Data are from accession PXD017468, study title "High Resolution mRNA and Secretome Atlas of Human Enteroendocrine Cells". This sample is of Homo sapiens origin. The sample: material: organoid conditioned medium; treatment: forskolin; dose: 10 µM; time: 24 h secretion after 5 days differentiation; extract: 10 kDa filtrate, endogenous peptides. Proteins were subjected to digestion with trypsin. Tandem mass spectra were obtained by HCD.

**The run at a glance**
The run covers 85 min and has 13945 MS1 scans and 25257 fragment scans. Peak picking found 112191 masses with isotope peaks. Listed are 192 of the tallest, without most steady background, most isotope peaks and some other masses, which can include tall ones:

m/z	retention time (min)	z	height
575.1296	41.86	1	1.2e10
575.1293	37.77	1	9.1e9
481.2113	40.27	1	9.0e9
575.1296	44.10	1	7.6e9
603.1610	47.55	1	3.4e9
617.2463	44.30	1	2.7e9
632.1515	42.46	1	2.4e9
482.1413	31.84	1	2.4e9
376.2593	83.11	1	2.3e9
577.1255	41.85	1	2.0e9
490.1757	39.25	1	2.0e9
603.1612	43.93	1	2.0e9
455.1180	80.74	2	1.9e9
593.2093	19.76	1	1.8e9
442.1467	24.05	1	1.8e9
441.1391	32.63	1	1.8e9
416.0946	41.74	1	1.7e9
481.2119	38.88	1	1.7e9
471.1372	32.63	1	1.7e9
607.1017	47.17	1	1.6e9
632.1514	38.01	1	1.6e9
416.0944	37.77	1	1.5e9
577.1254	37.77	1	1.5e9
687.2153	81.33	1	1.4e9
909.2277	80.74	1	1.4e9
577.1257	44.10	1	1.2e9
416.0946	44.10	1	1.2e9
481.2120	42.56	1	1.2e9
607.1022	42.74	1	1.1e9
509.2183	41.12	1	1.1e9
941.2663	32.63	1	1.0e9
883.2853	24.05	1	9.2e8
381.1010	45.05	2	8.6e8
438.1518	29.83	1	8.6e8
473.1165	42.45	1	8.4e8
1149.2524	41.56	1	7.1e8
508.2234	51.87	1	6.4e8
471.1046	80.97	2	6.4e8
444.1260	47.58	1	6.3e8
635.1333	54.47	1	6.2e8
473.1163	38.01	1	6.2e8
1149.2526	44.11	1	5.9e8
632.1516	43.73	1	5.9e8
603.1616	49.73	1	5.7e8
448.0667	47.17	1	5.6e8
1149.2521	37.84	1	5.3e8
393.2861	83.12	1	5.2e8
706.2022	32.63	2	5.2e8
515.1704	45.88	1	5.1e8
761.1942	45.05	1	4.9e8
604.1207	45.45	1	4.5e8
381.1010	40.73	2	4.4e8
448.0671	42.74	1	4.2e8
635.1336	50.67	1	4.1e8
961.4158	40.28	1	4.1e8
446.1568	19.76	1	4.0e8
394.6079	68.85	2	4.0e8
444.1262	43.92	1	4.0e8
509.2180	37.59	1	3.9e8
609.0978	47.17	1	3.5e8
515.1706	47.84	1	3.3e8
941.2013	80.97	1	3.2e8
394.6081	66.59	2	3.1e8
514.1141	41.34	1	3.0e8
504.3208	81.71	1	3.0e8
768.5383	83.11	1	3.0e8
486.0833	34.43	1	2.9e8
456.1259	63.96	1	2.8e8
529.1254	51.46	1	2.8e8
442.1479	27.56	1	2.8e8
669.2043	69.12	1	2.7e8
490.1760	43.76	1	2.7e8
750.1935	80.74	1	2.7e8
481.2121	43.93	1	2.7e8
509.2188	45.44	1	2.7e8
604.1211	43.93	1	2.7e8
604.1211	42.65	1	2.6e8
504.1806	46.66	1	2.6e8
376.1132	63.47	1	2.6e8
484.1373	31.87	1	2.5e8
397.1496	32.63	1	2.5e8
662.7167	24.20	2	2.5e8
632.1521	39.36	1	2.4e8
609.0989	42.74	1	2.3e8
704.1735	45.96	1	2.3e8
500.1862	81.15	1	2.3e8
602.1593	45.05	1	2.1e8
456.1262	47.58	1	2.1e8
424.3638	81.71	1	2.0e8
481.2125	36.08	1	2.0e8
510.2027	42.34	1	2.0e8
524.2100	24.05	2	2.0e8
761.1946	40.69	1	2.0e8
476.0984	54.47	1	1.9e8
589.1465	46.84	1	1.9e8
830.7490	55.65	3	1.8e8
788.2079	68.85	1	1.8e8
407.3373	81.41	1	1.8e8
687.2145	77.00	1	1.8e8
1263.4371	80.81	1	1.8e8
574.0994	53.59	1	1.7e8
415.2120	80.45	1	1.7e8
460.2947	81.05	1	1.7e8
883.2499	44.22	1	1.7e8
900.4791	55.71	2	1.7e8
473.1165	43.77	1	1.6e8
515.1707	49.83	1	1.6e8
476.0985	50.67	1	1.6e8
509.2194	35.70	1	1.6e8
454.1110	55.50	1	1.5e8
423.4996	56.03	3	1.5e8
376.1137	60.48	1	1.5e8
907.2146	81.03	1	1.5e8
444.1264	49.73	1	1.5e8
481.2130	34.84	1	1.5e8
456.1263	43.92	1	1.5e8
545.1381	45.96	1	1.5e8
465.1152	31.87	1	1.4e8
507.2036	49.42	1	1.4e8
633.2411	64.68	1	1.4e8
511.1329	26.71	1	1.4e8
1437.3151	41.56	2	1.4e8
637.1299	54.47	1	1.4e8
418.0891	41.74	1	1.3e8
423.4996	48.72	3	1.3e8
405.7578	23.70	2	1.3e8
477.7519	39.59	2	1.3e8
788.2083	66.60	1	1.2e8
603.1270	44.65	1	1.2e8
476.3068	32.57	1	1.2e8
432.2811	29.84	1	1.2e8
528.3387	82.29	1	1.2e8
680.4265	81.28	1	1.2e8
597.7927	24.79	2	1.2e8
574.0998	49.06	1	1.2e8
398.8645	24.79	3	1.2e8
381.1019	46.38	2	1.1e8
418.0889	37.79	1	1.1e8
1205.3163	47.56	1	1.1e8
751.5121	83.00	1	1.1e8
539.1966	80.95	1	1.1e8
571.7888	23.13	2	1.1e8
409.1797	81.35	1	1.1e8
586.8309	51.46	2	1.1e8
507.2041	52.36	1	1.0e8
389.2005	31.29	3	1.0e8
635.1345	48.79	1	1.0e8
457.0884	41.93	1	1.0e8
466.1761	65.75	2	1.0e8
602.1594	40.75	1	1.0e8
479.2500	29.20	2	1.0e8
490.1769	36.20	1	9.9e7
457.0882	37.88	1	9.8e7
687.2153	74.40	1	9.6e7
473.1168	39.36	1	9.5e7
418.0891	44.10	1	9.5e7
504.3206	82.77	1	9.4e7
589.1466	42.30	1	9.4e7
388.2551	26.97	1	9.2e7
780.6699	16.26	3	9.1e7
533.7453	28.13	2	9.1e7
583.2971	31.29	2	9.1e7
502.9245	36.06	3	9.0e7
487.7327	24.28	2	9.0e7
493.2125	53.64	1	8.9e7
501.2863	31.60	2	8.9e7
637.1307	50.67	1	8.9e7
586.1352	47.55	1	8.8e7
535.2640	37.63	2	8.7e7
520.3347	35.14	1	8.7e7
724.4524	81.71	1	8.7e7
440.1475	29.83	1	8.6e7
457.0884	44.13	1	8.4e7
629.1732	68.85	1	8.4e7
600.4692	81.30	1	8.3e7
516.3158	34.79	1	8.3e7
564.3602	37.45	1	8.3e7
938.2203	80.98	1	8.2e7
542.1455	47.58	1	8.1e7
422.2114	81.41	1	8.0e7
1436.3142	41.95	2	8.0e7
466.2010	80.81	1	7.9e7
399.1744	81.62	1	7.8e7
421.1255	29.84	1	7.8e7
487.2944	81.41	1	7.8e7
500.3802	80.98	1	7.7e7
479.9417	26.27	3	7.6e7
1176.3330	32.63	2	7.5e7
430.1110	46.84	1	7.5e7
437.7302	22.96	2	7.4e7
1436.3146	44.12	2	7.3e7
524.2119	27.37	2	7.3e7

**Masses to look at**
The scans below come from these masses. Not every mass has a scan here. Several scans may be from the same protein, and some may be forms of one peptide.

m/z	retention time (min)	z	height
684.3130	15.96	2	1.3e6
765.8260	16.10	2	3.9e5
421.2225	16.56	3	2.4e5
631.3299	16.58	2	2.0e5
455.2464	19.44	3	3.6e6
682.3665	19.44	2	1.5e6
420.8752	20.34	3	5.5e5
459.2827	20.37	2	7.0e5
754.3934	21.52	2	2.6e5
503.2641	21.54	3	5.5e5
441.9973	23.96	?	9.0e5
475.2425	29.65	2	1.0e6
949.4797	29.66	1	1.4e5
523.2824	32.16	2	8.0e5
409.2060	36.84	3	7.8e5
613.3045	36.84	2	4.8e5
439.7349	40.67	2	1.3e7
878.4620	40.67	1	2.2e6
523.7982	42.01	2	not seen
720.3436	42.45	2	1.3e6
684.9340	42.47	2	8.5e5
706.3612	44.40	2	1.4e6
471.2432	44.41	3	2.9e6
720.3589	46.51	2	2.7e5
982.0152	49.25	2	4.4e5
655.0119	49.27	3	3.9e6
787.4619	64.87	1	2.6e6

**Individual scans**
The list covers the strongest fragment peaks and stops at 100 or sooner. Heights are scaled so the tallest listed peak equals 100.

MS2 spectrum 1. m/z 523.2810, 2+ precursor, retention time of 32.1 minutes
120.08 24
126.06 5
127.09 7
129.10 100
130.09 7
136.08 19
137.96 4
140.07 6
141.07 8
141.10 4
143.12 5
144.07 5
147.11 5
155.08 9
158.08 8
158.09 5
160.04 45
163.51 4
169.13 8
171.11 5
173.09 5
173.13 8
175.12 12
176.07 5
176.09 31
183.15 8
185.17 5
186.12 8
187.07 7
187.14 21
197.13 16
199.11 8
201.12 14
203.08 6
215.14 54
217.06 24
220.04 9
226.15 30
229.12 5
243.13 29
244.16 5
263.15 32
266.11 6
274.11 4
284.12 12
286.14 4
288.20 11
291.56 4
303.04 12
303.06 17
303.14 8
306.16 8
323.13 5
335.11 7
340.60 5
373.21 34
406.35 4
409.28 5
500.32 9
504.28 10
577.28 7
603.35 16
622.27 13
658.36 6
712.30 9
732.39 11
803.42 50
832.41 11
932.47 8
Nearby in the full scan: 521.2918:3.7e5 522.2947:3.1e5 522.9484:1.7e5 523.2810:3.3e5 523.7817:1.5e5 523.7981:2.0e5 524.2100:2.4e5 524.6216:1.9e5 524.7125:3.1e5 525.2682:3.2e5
Proposed peptide: LEAEVSELR
Conf.: near certain
Peak assignments: {"158.09": "y_1-NH3", "175.12": "y_1", "215.14": "a_2", "243.13": "b_2", "288.20": "y_2", "504.28": "y_4", "603.35": "y_5", "732.39": "y_6", "803.42": "y_7", "932.47": "y_8"}

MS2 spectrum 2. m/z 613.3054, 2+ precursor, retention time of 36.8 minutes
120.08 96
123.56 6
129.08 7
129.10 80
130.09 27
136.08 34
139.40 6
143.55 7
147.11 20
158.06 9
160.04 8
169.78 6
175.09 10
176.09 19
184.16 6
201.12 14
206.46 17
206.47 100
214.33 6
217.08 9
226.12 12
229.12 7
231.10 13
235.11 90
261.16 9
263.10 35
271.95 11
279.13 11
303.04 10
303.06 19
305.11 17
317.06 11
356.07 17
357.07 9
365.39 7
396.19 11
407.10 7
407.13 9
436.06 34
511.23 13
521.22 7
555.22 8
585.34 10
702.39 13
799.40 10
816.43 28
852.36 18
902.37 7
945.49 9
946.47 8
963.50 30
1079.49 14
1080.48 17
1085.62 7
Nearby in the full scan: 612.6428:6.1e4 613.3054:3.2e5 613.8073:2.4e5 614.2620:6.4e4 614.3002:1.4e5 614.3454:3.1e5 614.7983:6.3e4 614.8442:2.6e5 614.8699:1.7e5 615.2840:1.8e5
Proposed peptide: DFFNGRDLNK
Conf.: near certain
Peak assignments: {"120.08": "F immonium", "129.10": "y_1-H2O", "130.09": "y_1-NH3", "147.11": "y_1", "235.11": "a_2", "261.16": "y_2", "263.10": "b_2", "702.39": "y_6", "799.40": "y_7-NH3", "816.43": "y_7", "852.36": "b_7", "945.49": "y_8-H2O", "946.47": "y_8-NH3", "963.50": "y_8", "1079.49": "b_9"}

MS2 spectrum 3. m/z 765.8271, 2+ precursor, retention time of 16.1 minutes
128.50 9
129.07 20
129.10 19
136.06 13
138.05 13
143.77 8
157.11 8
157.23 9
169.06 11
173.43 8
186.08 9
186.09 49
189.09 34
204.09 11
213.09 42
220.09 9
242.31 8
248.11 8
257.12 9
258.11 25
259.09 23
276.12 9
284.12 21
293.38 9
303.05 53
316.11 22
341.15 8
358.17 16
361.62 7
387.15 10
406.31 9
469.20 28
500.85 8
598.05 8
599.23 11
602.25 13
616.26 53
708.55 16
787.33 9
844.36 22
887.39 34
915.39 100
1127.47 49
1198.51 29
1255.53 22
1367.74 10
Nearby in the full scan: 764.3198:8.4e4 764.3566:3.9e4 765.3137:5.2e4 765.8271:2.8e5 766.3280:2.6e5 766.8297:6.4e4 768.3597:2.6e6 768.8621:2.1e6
Proposed peptide: DDQSRQGGAPDAGQE
Conf.: near certain
Peak assignments: {"129.07": "internal-GA", "186.09": "internal-QG", "213.09": "internal-PD", "257.12": "internal-AGQ", "258.11": "y_2-H2O", "259.09": "y_2-NH3", "276.12": "y_2", "284.12": "internal-APD", "316.11": "y_3-NH3", "341.15": "internal-GAPD", "387.15": "y_4-NH3", "469.20": "internal-PDAGQ", "599.23": "y_6-NH3", "602.25": "b_5", "616.26": "y_6", "787.33": "b_7", "844.36": "b_8", "887.39": "a_9", "915.39": "b_9", "1127.47": "b_11", "1198.51": "b_12", "1255.53": "b_13"}

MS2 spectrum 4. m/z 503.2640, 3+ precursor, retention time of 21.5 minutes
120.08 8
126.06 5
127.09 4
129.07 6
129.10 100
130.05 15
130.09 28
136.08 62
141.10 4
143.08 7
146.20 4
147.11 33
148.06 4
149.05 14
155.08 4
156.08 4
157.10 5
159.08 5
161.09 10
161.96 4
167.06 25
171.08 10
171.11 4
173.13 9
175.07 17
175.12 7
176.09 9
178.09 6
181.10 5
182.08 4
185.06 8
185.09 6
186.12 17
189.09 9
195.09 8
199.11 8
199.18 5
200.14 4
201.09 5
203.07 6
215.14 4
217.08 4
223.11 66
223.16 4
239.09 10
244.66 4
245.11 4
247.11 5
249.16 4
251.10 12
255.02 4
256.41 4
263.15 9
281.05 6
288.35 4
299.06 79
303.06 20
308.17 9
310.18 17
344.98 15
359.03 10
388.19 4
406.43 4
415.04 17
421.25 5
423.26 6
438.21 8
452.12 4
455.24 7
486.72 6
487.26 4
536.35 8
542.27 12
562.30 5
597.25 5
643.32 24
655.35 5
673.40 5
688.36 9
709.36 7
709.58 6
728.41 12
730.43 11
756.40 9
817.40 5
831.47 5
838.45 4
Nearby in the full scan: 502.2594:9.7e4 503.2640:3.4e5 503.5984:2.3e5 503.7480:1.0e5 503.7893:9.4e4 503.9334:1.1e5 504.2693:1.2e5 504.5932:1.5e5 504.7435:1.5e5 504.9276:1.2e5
Proposed peptide: DSGKSTTTGHLIYK
Conf.: near certain
Peak assignments: {"129.10": "y_1-H2O", "130.09": "y_1-NH3", "136.08": "Y immonium", "147.11": "y_1", "175.07": "a_2", "185.06": "b_2-H2O", "203.07": "b_2", "308.17": "internal-GHL", "310.18": "y_2", "388.19": "b_4", "421.25": "internal-GHLI", "423.26": "y_3", "486.72": "b_10 2+", "536.35": "y_4", "673.40": "y_5", "688.36": "y_13-NH3 2+", "730.43": "y_6", "831.47": "y_7"}

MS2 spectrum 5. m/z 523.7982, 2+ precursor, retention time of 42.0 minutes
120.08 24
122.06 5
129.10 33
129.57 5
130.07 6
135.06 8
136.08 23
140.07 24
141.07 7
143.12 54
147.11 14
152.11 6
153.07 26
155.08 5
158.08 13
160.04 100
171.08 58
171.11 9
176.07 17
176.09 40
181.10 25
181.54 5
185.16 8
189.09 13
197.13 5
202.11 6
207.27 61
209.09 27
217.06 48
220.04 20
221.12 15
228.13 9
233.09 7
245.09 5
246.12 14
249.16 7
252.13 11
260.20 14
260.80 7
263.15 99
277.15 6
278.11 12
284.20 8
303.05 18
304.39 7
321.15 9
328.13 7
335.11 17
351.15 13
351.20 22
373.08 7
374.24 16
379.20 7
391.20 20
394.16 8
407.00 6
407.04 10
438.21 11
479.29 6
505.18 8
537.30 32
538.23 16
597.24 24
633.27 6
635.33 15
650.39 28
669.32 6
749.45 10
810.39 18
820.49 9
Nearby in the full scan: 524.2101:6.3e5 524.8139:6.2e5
Proposed peptide: EPAVLYNLK
Conf.: very likely
Peak assignments: {"129.10": "y_1-H2O", "136.08": "Y immonium", "147.11": "y_1", "209.09": "b_2-H2O", "260.20": "y_2", "374.24": "y_3", "379.20": "b_4-H2O", "537.30": "y_4", "650.39": "y_5", "749.45": "y_6", "820.49": "y_7"}

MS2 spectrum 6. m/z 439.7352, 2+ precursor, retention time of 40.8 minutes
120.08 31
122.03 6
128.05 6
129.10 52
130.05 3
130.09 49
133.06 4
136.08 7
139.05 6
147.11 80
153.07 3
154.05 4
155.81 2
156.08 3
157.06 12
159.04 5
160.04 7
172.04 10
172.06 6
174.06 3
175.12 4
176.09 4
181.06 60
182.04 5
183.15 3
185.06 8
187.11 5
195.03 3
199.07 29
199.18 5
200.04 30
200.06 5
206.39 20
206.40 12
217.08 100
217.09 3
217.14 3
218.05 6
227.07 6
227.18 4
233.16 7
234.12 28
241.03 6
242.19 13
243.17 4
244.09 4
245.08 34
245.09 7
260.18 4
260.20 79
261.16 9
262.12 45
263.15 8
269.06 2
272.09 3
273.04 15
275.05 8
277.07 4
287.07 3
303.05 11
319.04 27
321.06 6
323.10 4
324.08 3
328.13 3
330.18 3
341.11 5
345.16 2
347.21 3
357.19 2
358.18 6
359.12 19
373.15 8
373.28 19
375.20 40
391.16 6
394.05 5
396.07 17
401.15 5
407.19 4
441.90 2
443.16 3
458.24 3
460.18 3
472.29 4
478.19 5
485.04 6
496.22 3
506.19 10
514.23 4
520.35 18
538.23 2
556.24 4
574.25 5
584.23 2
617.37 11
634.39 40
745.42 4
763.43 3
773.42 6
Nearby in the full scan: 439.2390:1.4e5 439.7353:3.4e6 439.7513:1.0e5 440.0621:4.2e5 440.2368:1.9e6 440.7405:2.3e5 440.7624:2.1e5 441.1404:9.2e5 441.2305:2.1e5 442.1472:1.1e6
Proposed peptide: DENFILK
Conf.: near certain
Peak assignments: {"120.08": "F immonium", "129.10": "y_1-H2O", "130.09": "y_1-NH3", "147.11": "y_1", "199.18": "internal-IL-CO", "217.08": "a_2", "227.07": "b_2-H2O", "227.18": "internal-IL", "233.16": "internal-FI-CO", "234.12": "internal-NF-CO", "242.19": "y_2-H2O", "243.17": "y_2-NH3", "244.09": "internal-EN", "245.08": "b_2", "260.20": "y_2", "261.16": "internal-FI", "262.12": "internal-NF", "341.11": "b_3-H2O", "359.12": "b_3", "373.15": "internal-ENF-H2O", "373.28": "y_3", "375.20": "internal-NFI", "391.16": "internal-ENF", "478.19": "a_4", "506.19": "b_4", "520.35": "y_4", "617.37": "y_5-NH3", "634.39": "y_5", "745.42": "y_6-H2O", "763.43": "y_6"}

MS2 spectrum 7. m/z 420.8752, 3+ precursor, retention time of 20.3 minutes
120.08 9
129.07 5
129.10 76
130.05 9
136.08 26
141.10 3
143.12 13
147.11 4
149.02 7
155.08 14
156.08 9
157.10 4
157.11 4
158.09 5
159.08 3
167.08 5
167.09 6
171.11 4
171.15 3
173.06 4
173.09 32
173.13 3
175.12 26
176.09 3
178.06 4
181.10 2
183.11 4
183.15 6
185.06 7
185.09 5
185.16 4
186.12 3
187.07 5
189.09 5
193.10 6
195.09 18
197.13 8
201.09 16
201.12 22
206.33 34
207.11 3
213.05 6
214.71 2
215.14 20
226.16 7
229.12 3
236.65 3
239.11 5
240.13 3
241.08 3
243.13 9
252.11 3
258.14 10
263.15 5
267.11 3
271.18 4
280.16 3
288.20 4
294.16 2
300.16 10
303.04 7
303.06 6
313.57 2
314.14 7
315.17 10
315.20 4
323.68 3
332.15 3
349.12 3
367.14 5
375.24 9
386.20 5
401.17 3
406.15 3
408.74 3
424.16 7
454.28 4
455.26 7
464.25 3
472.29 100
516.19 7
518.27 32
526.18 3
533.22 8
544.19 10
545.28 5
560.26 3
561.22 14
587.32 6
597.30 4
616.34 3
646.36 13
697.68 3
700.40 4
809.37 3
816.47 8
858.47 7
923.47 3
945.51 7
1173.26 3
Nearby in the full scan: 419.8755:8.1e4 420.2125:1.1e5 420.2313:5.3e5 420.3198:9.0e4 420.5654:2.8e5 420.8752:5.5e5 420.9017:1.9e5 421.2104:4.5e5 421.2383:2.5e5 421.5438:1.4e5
Proposed peptide: DNHGHIDPSLR
Conf.: near certain
Peak assignments: {"157.11": "y_1-H2O", "158.09": "y_1-NH3", "175.12": "y_1", "213.05": "b_2-NH3", "236.65": "y_4 2+", "271.18": "y_2-NH3", "288.20": "y_2", "294.16": "y_5 2+", "332.15": "internal-HGH", "349.12": "b_3-H2O", "367.14": "b_3", "375.24": "y_3", "406.15": "b_4-H2O", "424.16": "b_4", "454.28": "y_4-H2O", "455.26": "y_4-NH3", "472.29": "y_4", "533.22": "a_5", "544.19": "b_5-NH3", "561.22": "b_5", "587.32": "y_5", "700.40": "y_6"}

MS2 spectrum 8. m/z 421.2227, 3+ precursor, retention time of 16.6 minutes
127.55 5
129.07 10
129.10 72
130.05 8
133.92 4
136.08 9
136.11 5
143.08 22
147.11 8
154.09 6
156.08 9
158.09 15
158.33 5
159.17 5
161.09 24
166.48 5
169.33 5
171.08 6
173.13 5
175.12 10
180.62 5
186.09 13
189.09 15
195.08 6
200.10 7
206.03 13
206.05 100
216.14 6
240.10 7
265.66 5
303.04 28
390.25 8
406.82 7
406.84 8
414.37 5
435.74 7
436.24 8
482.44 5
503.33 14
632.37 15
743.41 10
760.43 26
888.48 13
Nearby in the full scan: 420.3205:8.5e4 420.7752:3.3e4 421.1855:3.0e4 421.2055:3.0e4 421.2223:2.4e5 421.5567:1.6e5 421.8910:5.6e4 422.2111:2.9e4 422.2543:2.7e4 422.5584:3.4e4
Proposed peptide: STNAQQELRSK
Conf.: near certain
Peak assignments: {"129.10": "y_1-H2O", "147.11": "y_1", "161.09": "a_2", "171.08": "b_2-H2O", "189.09": "b_2", "216.14": "y_2-H2O", "390.25": "y_3", "435.74": "y_7-H2O 2+", "436.24": "y_7-NH3 2+", "503.33": "y_4", "632.37": "y_5", "743.41": "y_6-NH3", "760.43": "y_6"}

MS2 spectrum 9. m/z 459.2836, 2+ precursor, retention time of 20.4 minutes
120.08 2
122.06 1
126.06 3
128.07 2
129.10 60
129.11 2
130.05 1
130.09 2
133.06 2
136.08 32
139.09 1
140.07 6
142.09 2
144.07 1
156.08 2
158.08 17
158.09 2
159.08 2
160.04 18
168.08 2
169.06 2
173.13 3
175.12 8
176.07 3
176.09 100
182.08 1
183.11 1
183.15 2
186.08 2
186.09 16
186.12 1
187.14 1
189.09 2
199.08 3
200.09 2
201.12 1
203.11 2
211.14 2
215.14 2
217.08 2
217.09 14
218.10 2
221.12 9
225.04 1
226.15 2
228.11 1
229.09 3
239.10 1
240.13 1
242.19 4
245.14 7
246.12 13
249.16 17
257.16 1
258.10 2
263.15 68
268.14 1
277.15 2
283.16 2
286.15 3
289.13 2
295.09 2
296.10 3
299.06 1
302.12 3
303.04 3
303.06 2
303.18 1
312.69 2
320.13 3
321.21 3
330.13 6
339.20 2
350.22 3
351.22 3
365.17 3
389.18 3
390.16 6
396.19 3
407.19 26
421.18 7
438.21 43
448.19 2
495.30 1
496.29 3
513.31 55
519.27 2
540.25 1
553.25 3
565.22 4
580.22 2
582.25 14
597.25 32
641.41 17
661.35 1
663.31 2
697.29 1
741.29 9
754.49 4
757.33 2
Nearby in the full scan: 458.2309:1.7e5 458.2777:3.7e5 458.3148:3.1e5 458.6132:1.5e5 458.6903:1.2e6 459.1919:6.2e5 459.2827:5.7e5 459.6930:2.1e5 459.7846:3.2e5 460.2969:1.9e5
Proposed peptide: YLKPIQR
Conf.: very likely
Peak assignments: {"136.08": "Y immonium", "158.09": "y_1-NH3", "175.12": "y_1", "249.16": "a_2", "257.16": "y_4 2+", "277.15": "b_2", "286.15": "y_2-NH3", "303.18": "y_2", "312.69": "y_5-NH3 2+", "321.21": "y_5 2+", "495.30": "y_4-H2O", "496.29": "y_4-NH3", "513.31": "y_4", "641.41": "y_5", "754.49": "y_6"}

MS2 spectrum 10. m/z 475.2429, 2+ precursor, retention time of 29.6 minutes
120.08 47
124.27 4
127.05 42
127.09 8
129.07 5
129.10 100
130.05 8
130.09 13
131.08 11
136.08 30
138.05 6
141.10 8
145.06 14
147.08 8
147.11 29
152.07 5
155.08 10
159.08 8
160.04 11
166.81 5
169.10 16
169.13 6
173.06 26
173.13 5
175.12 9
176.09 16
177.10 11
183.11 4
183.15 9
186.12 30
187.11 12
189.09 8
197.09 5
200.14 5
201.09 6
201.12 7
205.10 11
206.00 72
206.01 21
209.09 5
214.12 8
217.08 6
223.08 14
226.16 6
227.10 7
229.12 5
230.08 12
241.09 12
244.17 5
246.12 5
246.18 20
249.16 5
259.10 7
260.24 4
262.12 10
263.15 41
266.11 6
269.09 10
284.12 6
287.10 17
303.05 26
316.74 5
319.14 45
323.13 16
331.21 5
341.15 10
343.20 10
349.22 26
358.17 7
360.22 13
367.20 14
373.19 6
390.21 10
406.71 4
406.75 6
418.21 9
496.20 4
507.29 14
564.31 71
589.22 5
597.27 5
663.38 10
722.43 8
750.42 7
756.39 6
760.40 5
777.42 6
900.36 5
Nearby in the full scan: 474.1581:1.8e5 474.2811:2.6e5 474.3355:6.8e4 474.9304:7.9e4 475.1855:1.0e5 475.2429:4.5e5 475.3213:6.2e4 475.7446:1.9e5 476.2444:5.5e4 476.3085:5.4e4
Proposed peptide: GDNVGFNVK
Conf.: near certain
Peak assignments: {"120.08": "F immonium", "129.10": "y_1-H2O", "130.09": "y_1-NH3", "145.06": "a_2", "147.11": "y_1", "173.06": "b_2", "246.18": "y_2", "259.10": "a_3", "269.09": "b_3-H2O", "287.10": "b_3", "319.14": "internal-GFN", "343.20": "y_3-NH3", "360.22": "y_3", "418.21": "internal-NVGF", "507.29": "y_4", "564.31": "y_5", "663.38": "y_6", "760.40": "y_7-NH3", "777.42": "y_7"}

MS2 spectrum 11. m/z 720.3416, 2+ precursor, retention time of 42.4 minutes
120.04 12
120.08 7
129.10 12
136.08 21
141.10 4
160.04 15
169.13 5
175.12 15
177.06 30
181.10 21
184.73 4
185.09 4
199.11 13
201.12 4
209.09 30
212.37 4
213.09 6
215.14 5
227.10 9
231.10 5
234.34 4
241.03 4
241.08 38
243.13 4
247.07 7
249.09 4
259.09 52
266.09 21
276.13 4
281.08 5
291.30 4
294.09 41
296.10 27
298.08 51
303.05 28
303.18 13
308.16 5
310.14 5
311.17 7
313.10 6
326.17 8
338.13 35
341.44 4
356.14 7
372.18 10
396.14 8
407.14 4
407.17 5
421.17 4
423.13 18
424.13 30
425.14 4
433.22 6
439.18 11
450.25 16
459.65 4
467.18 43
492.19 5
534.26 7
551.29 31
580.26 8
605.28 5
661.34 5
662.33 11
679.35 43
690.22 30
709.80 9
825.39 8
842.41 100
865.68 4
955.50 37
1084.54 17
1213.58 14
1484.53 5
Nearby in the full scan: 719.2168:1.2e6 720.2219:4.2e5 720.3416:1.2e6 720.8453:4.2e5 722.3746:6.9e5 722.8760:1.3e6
Proposed peptide: EPEELYQTFQR
Conf.: very likely
Peak assignments: {"120.08": "F immonium", "136.08": "Y immonium", "175.12": "y_1", "199.11": "a_2", "209.09": "b_2-H2O", "215.14": "internal-EL-CO", "227.10": "b_2", "231.10": "internal-EE-CO", "241.08": "internal-EE-H2O", "243.13": "internal-EL", "259.09": "internal-EE", "276.13": "internal-FQ", "303.18": "y_2", "338.13": "b_3-H2O", "356.14": "b_3", "372.18": "internal-EEL", "433.22": "y_3-NH3", "450.25": "y_3", "467.18": "b_4-H2O", "534.26": "y_4-NH3", "551.29": "y_4", "580.26": "b_5-H2O", "661.34": "y_5-H2O", "662.33": "y_5-NH3", "679.35": "y_5", "825.39": "y_6-NH3", "842.41": "y_6", "955.50": "y_7", "1084.54": "y_8", "1213.58": "y_9"}

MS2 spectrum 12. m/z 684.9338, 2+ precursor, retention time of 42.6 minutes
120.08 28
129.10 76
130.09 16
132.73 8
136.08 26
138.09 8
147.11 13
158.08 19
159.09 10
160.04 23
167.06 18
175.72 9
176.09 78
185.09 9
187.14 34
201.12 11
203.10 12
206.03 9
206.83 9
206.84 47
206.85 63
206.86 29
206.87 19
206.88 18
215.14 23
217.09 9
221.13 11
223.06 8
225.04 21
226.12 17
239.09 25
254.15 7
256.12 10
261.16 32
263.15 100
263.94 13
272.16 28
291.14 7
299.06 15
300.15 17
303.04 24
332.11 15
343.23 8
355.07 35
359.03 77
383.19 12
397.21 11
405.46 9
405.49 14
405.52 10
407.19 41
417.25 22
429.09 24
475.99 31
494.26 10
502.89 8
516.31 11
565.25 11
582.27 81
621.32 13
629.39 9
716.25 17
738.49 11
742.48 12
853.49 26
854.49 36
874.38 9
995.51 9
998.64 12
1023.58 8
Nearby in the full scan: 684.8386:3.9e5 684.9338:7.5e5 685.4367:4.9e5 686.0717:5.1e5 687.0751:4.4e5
Proposed peptide: TLGVKQLIVGVNK
Conf.: very likely
Peak assignments: {"129.10": "y_1-H2O", "130.09": "y_1-NH3", "147.11": "y_1", "187.14": "a_2", "215.14": "b_2", "254.15": "b_3-H2O", "261.16": "y_2", "272.16": "b_3", "417.25": "y_4", "516.31": "y_5", "629.39": "y_6", "742.48": "y_7", "998.64": "y_9"}

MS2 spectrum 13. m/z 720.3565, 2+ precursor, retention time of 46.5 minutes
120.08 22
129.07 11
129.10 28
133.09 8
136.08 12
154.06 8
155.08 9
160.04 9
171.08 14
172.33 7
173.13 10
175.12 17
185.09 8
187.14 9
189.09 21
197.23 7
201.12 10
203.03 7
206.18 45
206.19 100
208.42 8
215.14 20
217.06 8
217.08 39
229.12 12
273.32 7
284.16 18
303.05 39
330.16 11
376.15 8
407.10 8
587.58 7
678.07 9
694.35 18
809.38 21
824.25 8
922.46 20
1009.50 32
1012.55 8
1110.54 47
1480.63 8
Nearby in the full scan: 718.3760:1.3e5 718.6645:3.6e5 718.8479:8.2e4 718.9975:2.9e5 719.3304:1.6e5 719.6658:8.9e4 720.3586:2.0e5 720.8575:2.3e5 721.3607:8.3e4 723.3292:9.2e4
Proposed peptide: TDITSLDQYVER
Conf.: near certain
Peak assignments: {"136.08": "Y immonium", "175.12": "y_1", "189.09": "a_2", "217.08": "b_2", "330.16": "b_3", "694.35": "y_5", "809.38": "y_6", "922.46": "y_7", "1009.50": "y_8", "1110.54": "y_9"}

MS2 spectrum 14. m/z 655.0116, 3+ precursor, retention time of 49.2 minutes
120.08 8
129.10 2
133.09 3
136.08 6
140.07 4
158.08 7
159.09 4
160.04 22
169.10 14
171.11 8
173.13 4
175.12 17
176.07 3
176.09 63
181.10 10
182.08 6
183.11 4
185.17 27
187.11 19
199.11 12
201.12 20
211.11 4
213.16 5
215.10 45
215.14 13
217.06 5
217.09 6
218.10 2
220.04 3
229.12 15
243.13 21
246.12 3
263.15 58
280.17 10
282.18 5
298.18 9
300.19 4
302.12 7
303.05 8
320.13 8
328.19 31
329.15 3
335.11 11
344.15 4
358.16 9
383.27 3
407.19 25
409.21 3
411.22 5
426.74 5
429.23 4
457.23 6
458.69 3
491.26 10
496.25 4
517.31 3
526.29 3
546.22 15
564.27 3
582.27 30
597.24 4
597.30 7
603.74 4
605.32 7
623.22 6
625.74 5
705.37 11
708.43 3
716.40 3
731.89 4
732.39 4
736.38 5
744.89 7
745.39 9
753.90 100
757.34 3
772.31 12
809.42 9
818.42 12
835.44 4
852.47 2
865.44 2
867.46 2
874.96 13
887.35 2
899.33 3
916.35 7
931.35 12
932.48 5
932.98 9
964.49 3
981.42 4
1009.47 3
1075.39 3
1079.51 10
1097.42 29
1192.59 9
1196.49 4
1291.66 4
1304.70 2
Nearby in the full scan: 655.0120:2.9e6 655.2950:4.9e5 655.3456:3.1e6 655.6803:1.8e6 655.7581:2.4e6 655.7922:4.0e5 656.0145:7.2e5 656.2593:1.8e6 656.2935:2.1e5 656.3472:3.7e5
Proposed peptide: VDLEPTVIDEVRTGTYR
Conf.: near certain
Peak assignments: {"136.08": "Y immonium", "175.12": "y_1", "187.11": "a_2", "215.10": "b_2", "280.17": "internal-PTV-H2O", "298.18": "internal-PTV", "300.19": "a_3", "328.19": "b_3", "344.15": "internal-DEV", "358.16": "internal-DLE", "426.74": "y_7 2+", "429.23": "a_4", "457.23": "b_4", "491.26": "y_8 2+", "496.25": "y_4", "526.29": "internal-PTVID", "597.30": "y_5", "605.32": "y_10 2+", "705.37": "y_12 2+", "744.89": "y_13-H2O 2+", "745.39": "y_13-NH3 2+", "753.90": "y_13 2+", "809.42": "y_14-H2O 2+", "818.42": "y_14 2+", "835.44": "y_7-NH3", "852.47": "y_7", "874.96": "y_15 2+", "932.48": "y_16 2+", "932.98": "y_16 2+ isotope", "964.49": "b_9-H2O", "1079.51": "y_9-NH3", "1291.66": "y_11-NH3"}

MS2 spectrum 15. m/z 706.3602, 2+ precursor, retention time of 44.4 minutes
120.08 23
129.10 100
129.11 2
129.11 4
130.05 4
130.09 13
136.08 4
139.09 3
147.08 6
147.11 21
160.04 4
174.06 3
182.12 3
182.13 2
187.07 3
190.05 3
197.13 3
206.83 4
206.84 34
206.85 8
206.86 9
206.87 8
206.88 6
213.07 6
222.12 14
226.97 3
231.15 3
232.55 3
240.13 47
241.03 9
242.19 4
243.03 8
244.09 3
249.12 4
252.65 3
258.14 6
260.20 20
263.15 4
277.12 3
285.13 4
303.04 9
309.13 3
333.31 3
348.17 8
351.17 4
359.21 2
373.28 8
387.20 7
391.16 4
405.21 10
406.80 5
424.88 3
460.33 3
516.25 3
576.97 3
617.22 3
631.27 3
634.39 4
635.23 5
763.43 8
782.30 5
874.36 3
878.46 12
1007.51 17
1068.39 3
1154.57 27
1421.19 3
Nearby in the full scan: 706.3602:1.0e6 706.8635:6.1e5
Compared with scan 6, the neutral mass is about 533.25 Da heavier. Shared peaks include scan 6's y_1, y_2, y_3, y_5 and y_6.
Proposed peptide: EKFEDENFILK
Conf.: near certain
Peak assignments: {"120.08": "F immonium", "129.10": "y_1-H2O", "130.09": "y_1-NH3", "147.11": "y_1", "240.13": "b_2-H2O", "242.19": "y_2-H2O", "244.09": "internal-EN", "249.12": "internal-FE-CO", "258.14": "b_2", "260.20": "y_2", "277.12": "internal-FE", "373.28": "y_3", "387.20": "b_3-H2O", "391.16": "internal-ENF", "405.21": "b_3", "516.25": "b_4-H2O", "631.27": "b_5-H2O", "634.39": "y_5", "763.43": "y_6", "874.36": "b_7-H2O", "878.46": "y_7", "1007.51": "y_8", "1154.57": "y_9"}

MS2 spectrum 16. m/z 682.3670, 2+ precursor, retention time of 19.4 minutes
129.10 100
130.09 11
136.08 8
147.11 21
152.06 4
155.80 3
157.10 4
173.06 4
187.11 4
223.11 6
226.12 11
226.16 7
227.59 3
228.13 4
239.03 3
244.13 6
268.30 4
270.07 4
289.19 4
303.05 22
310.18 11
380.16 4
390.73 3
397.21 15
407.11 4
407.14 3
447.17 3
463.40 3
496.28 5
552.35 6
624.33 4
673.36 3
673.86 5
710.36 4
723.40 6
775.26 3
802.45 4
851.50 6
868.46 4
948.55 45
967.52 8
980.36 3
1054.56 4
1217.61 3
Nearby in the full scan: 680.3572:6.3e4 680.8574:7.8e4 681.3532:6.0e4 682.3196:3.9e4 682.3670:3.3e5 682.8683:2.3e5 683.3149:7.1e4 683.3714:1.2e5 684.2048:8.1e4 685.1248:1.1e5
Proposed peptide: DGDKPKVQVSYK
Conf.: near certain
Peak assignments: {"129.10": "y_1-H2O", "130.09": "y_1-NH3", "136.08": "Y immonium", "147.11": "y_1", "173.06": "b_2", "187.11": "internal-VS", "226.16": "internal-KP", "228.13": "internal-VQ", "244.13": "internal-DK", "270.07": "b_3-H2O", "310.18": "y_2", "397.21": "y_3", "496.28": "y_4", "552.35": "internal-PKVQV", "624.33": "y_5", "673.36": "prec-H2O 2+", "673.86": "prec-NH3 2+", "723.40": "y_6", "851.50": "y_7", "868.46": "b_8", "948.55": "y_8", "967.52": "b_9", "1054.56": "b_10", "1217.61": "b_11"}

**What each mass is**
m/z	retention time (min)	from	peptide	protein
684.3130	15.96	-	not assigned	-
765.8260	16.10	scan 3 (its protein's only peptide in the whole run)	DDQSRQGGAPDAGQE	CCT3 (rests on one peptide)
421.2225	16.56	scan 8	STNAQQELRSK	MYH14
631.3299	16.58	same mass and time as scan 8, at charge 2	STNAQQELRSK	MYH14
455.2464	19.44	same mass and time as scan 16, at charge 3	DGDKPKVQVSYK	HSPA1A
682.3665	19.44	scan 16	DGDKPKVQVSYK	HSPA1A
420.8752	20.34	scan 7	DNHGHIDPSLR	RARRES1
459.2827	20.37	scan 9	YLKPIQR	EEF2
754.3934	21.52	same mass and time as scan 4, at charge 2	DSGKSTTTGHLIYK	EEF1A1 (or a close relative)
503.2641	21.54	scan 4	DSGKSTTTGHLIYK	EEF1A1 (or a close relative)
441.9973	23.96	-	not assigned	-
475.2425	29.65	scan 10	GDNVGFNVK	EEF1A1 (or a close relative)
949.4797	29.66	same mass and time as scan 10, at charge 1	GDNVGFNVK	EEF1A1 (or a close relative)
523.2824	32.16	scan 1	LEAEVSELR	MYH14
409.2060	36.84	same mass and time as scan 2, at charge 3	DFFNGRDLNK	HSPA1A
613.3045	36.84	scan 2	DFFNGRDLNK	HSPA1A
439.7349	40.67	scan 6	DENFILK	PPIA (or a close relative)
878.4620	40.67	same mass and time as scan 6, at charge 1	DENFILK	PPIA (or a close relative)
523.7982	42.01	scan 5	EPAVLYNLK	MYH2 (or a close relative)
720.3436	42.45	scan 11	EPEELYQTFQR	EEF2
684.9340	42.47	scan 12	TLGVKQLIVGVNK	EEF1A1 (or a close relative)
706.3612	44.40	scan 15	EKFEDENFILK	PPIA
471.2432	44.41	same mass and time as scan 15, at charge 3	EKFEDENFILK	PPIA
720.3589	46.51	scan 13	TDITSLDQYVER	HSP90B1
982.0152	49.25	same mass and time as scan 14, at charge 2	VDLEPTVIDEVRTGTYR	TUBA1A (or a close relative)
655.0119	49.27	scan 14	VDLEPTVIDEVRTGTYR	TUBA1A (or a close relative)
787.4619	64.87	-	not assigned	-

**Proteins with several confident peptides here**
- Scans 1 and 8: 2 peptides of Myosin-14 (MYH14, Q7Z406). These scans cover residues 1178-1188 and 1246-1254 of its 1995 residues.
- Scans 2 and 16: 2 peptides of Heat shock 70 kDa protein 1A (HSPA1A, P0DMV8). These scans cover residues 97-108 and 352-361 of its 641 residues.
- Scans 4, 10 and 12: 3 peptides of Elongation factor 1-alpha 1 (EEF1A1, P68104). These scans cover residues 17-30, 142-154 and 305-313 of its 462 residues. Each could also come from a close relative.
- Scans 6 and 15: 2 peptides of Peptidyl-prolyl cis-trans isomerase A (PPIA, P62937). These scans cover residues 81-91 of its 165 residues. 1 of the peptides could also come from a close relative.
- Scans 9 and 11: 2 peptides of Elongation factor 2 (EEF2, P13639). These scans cover residues 170-180 and 443-449 of its 858 residues.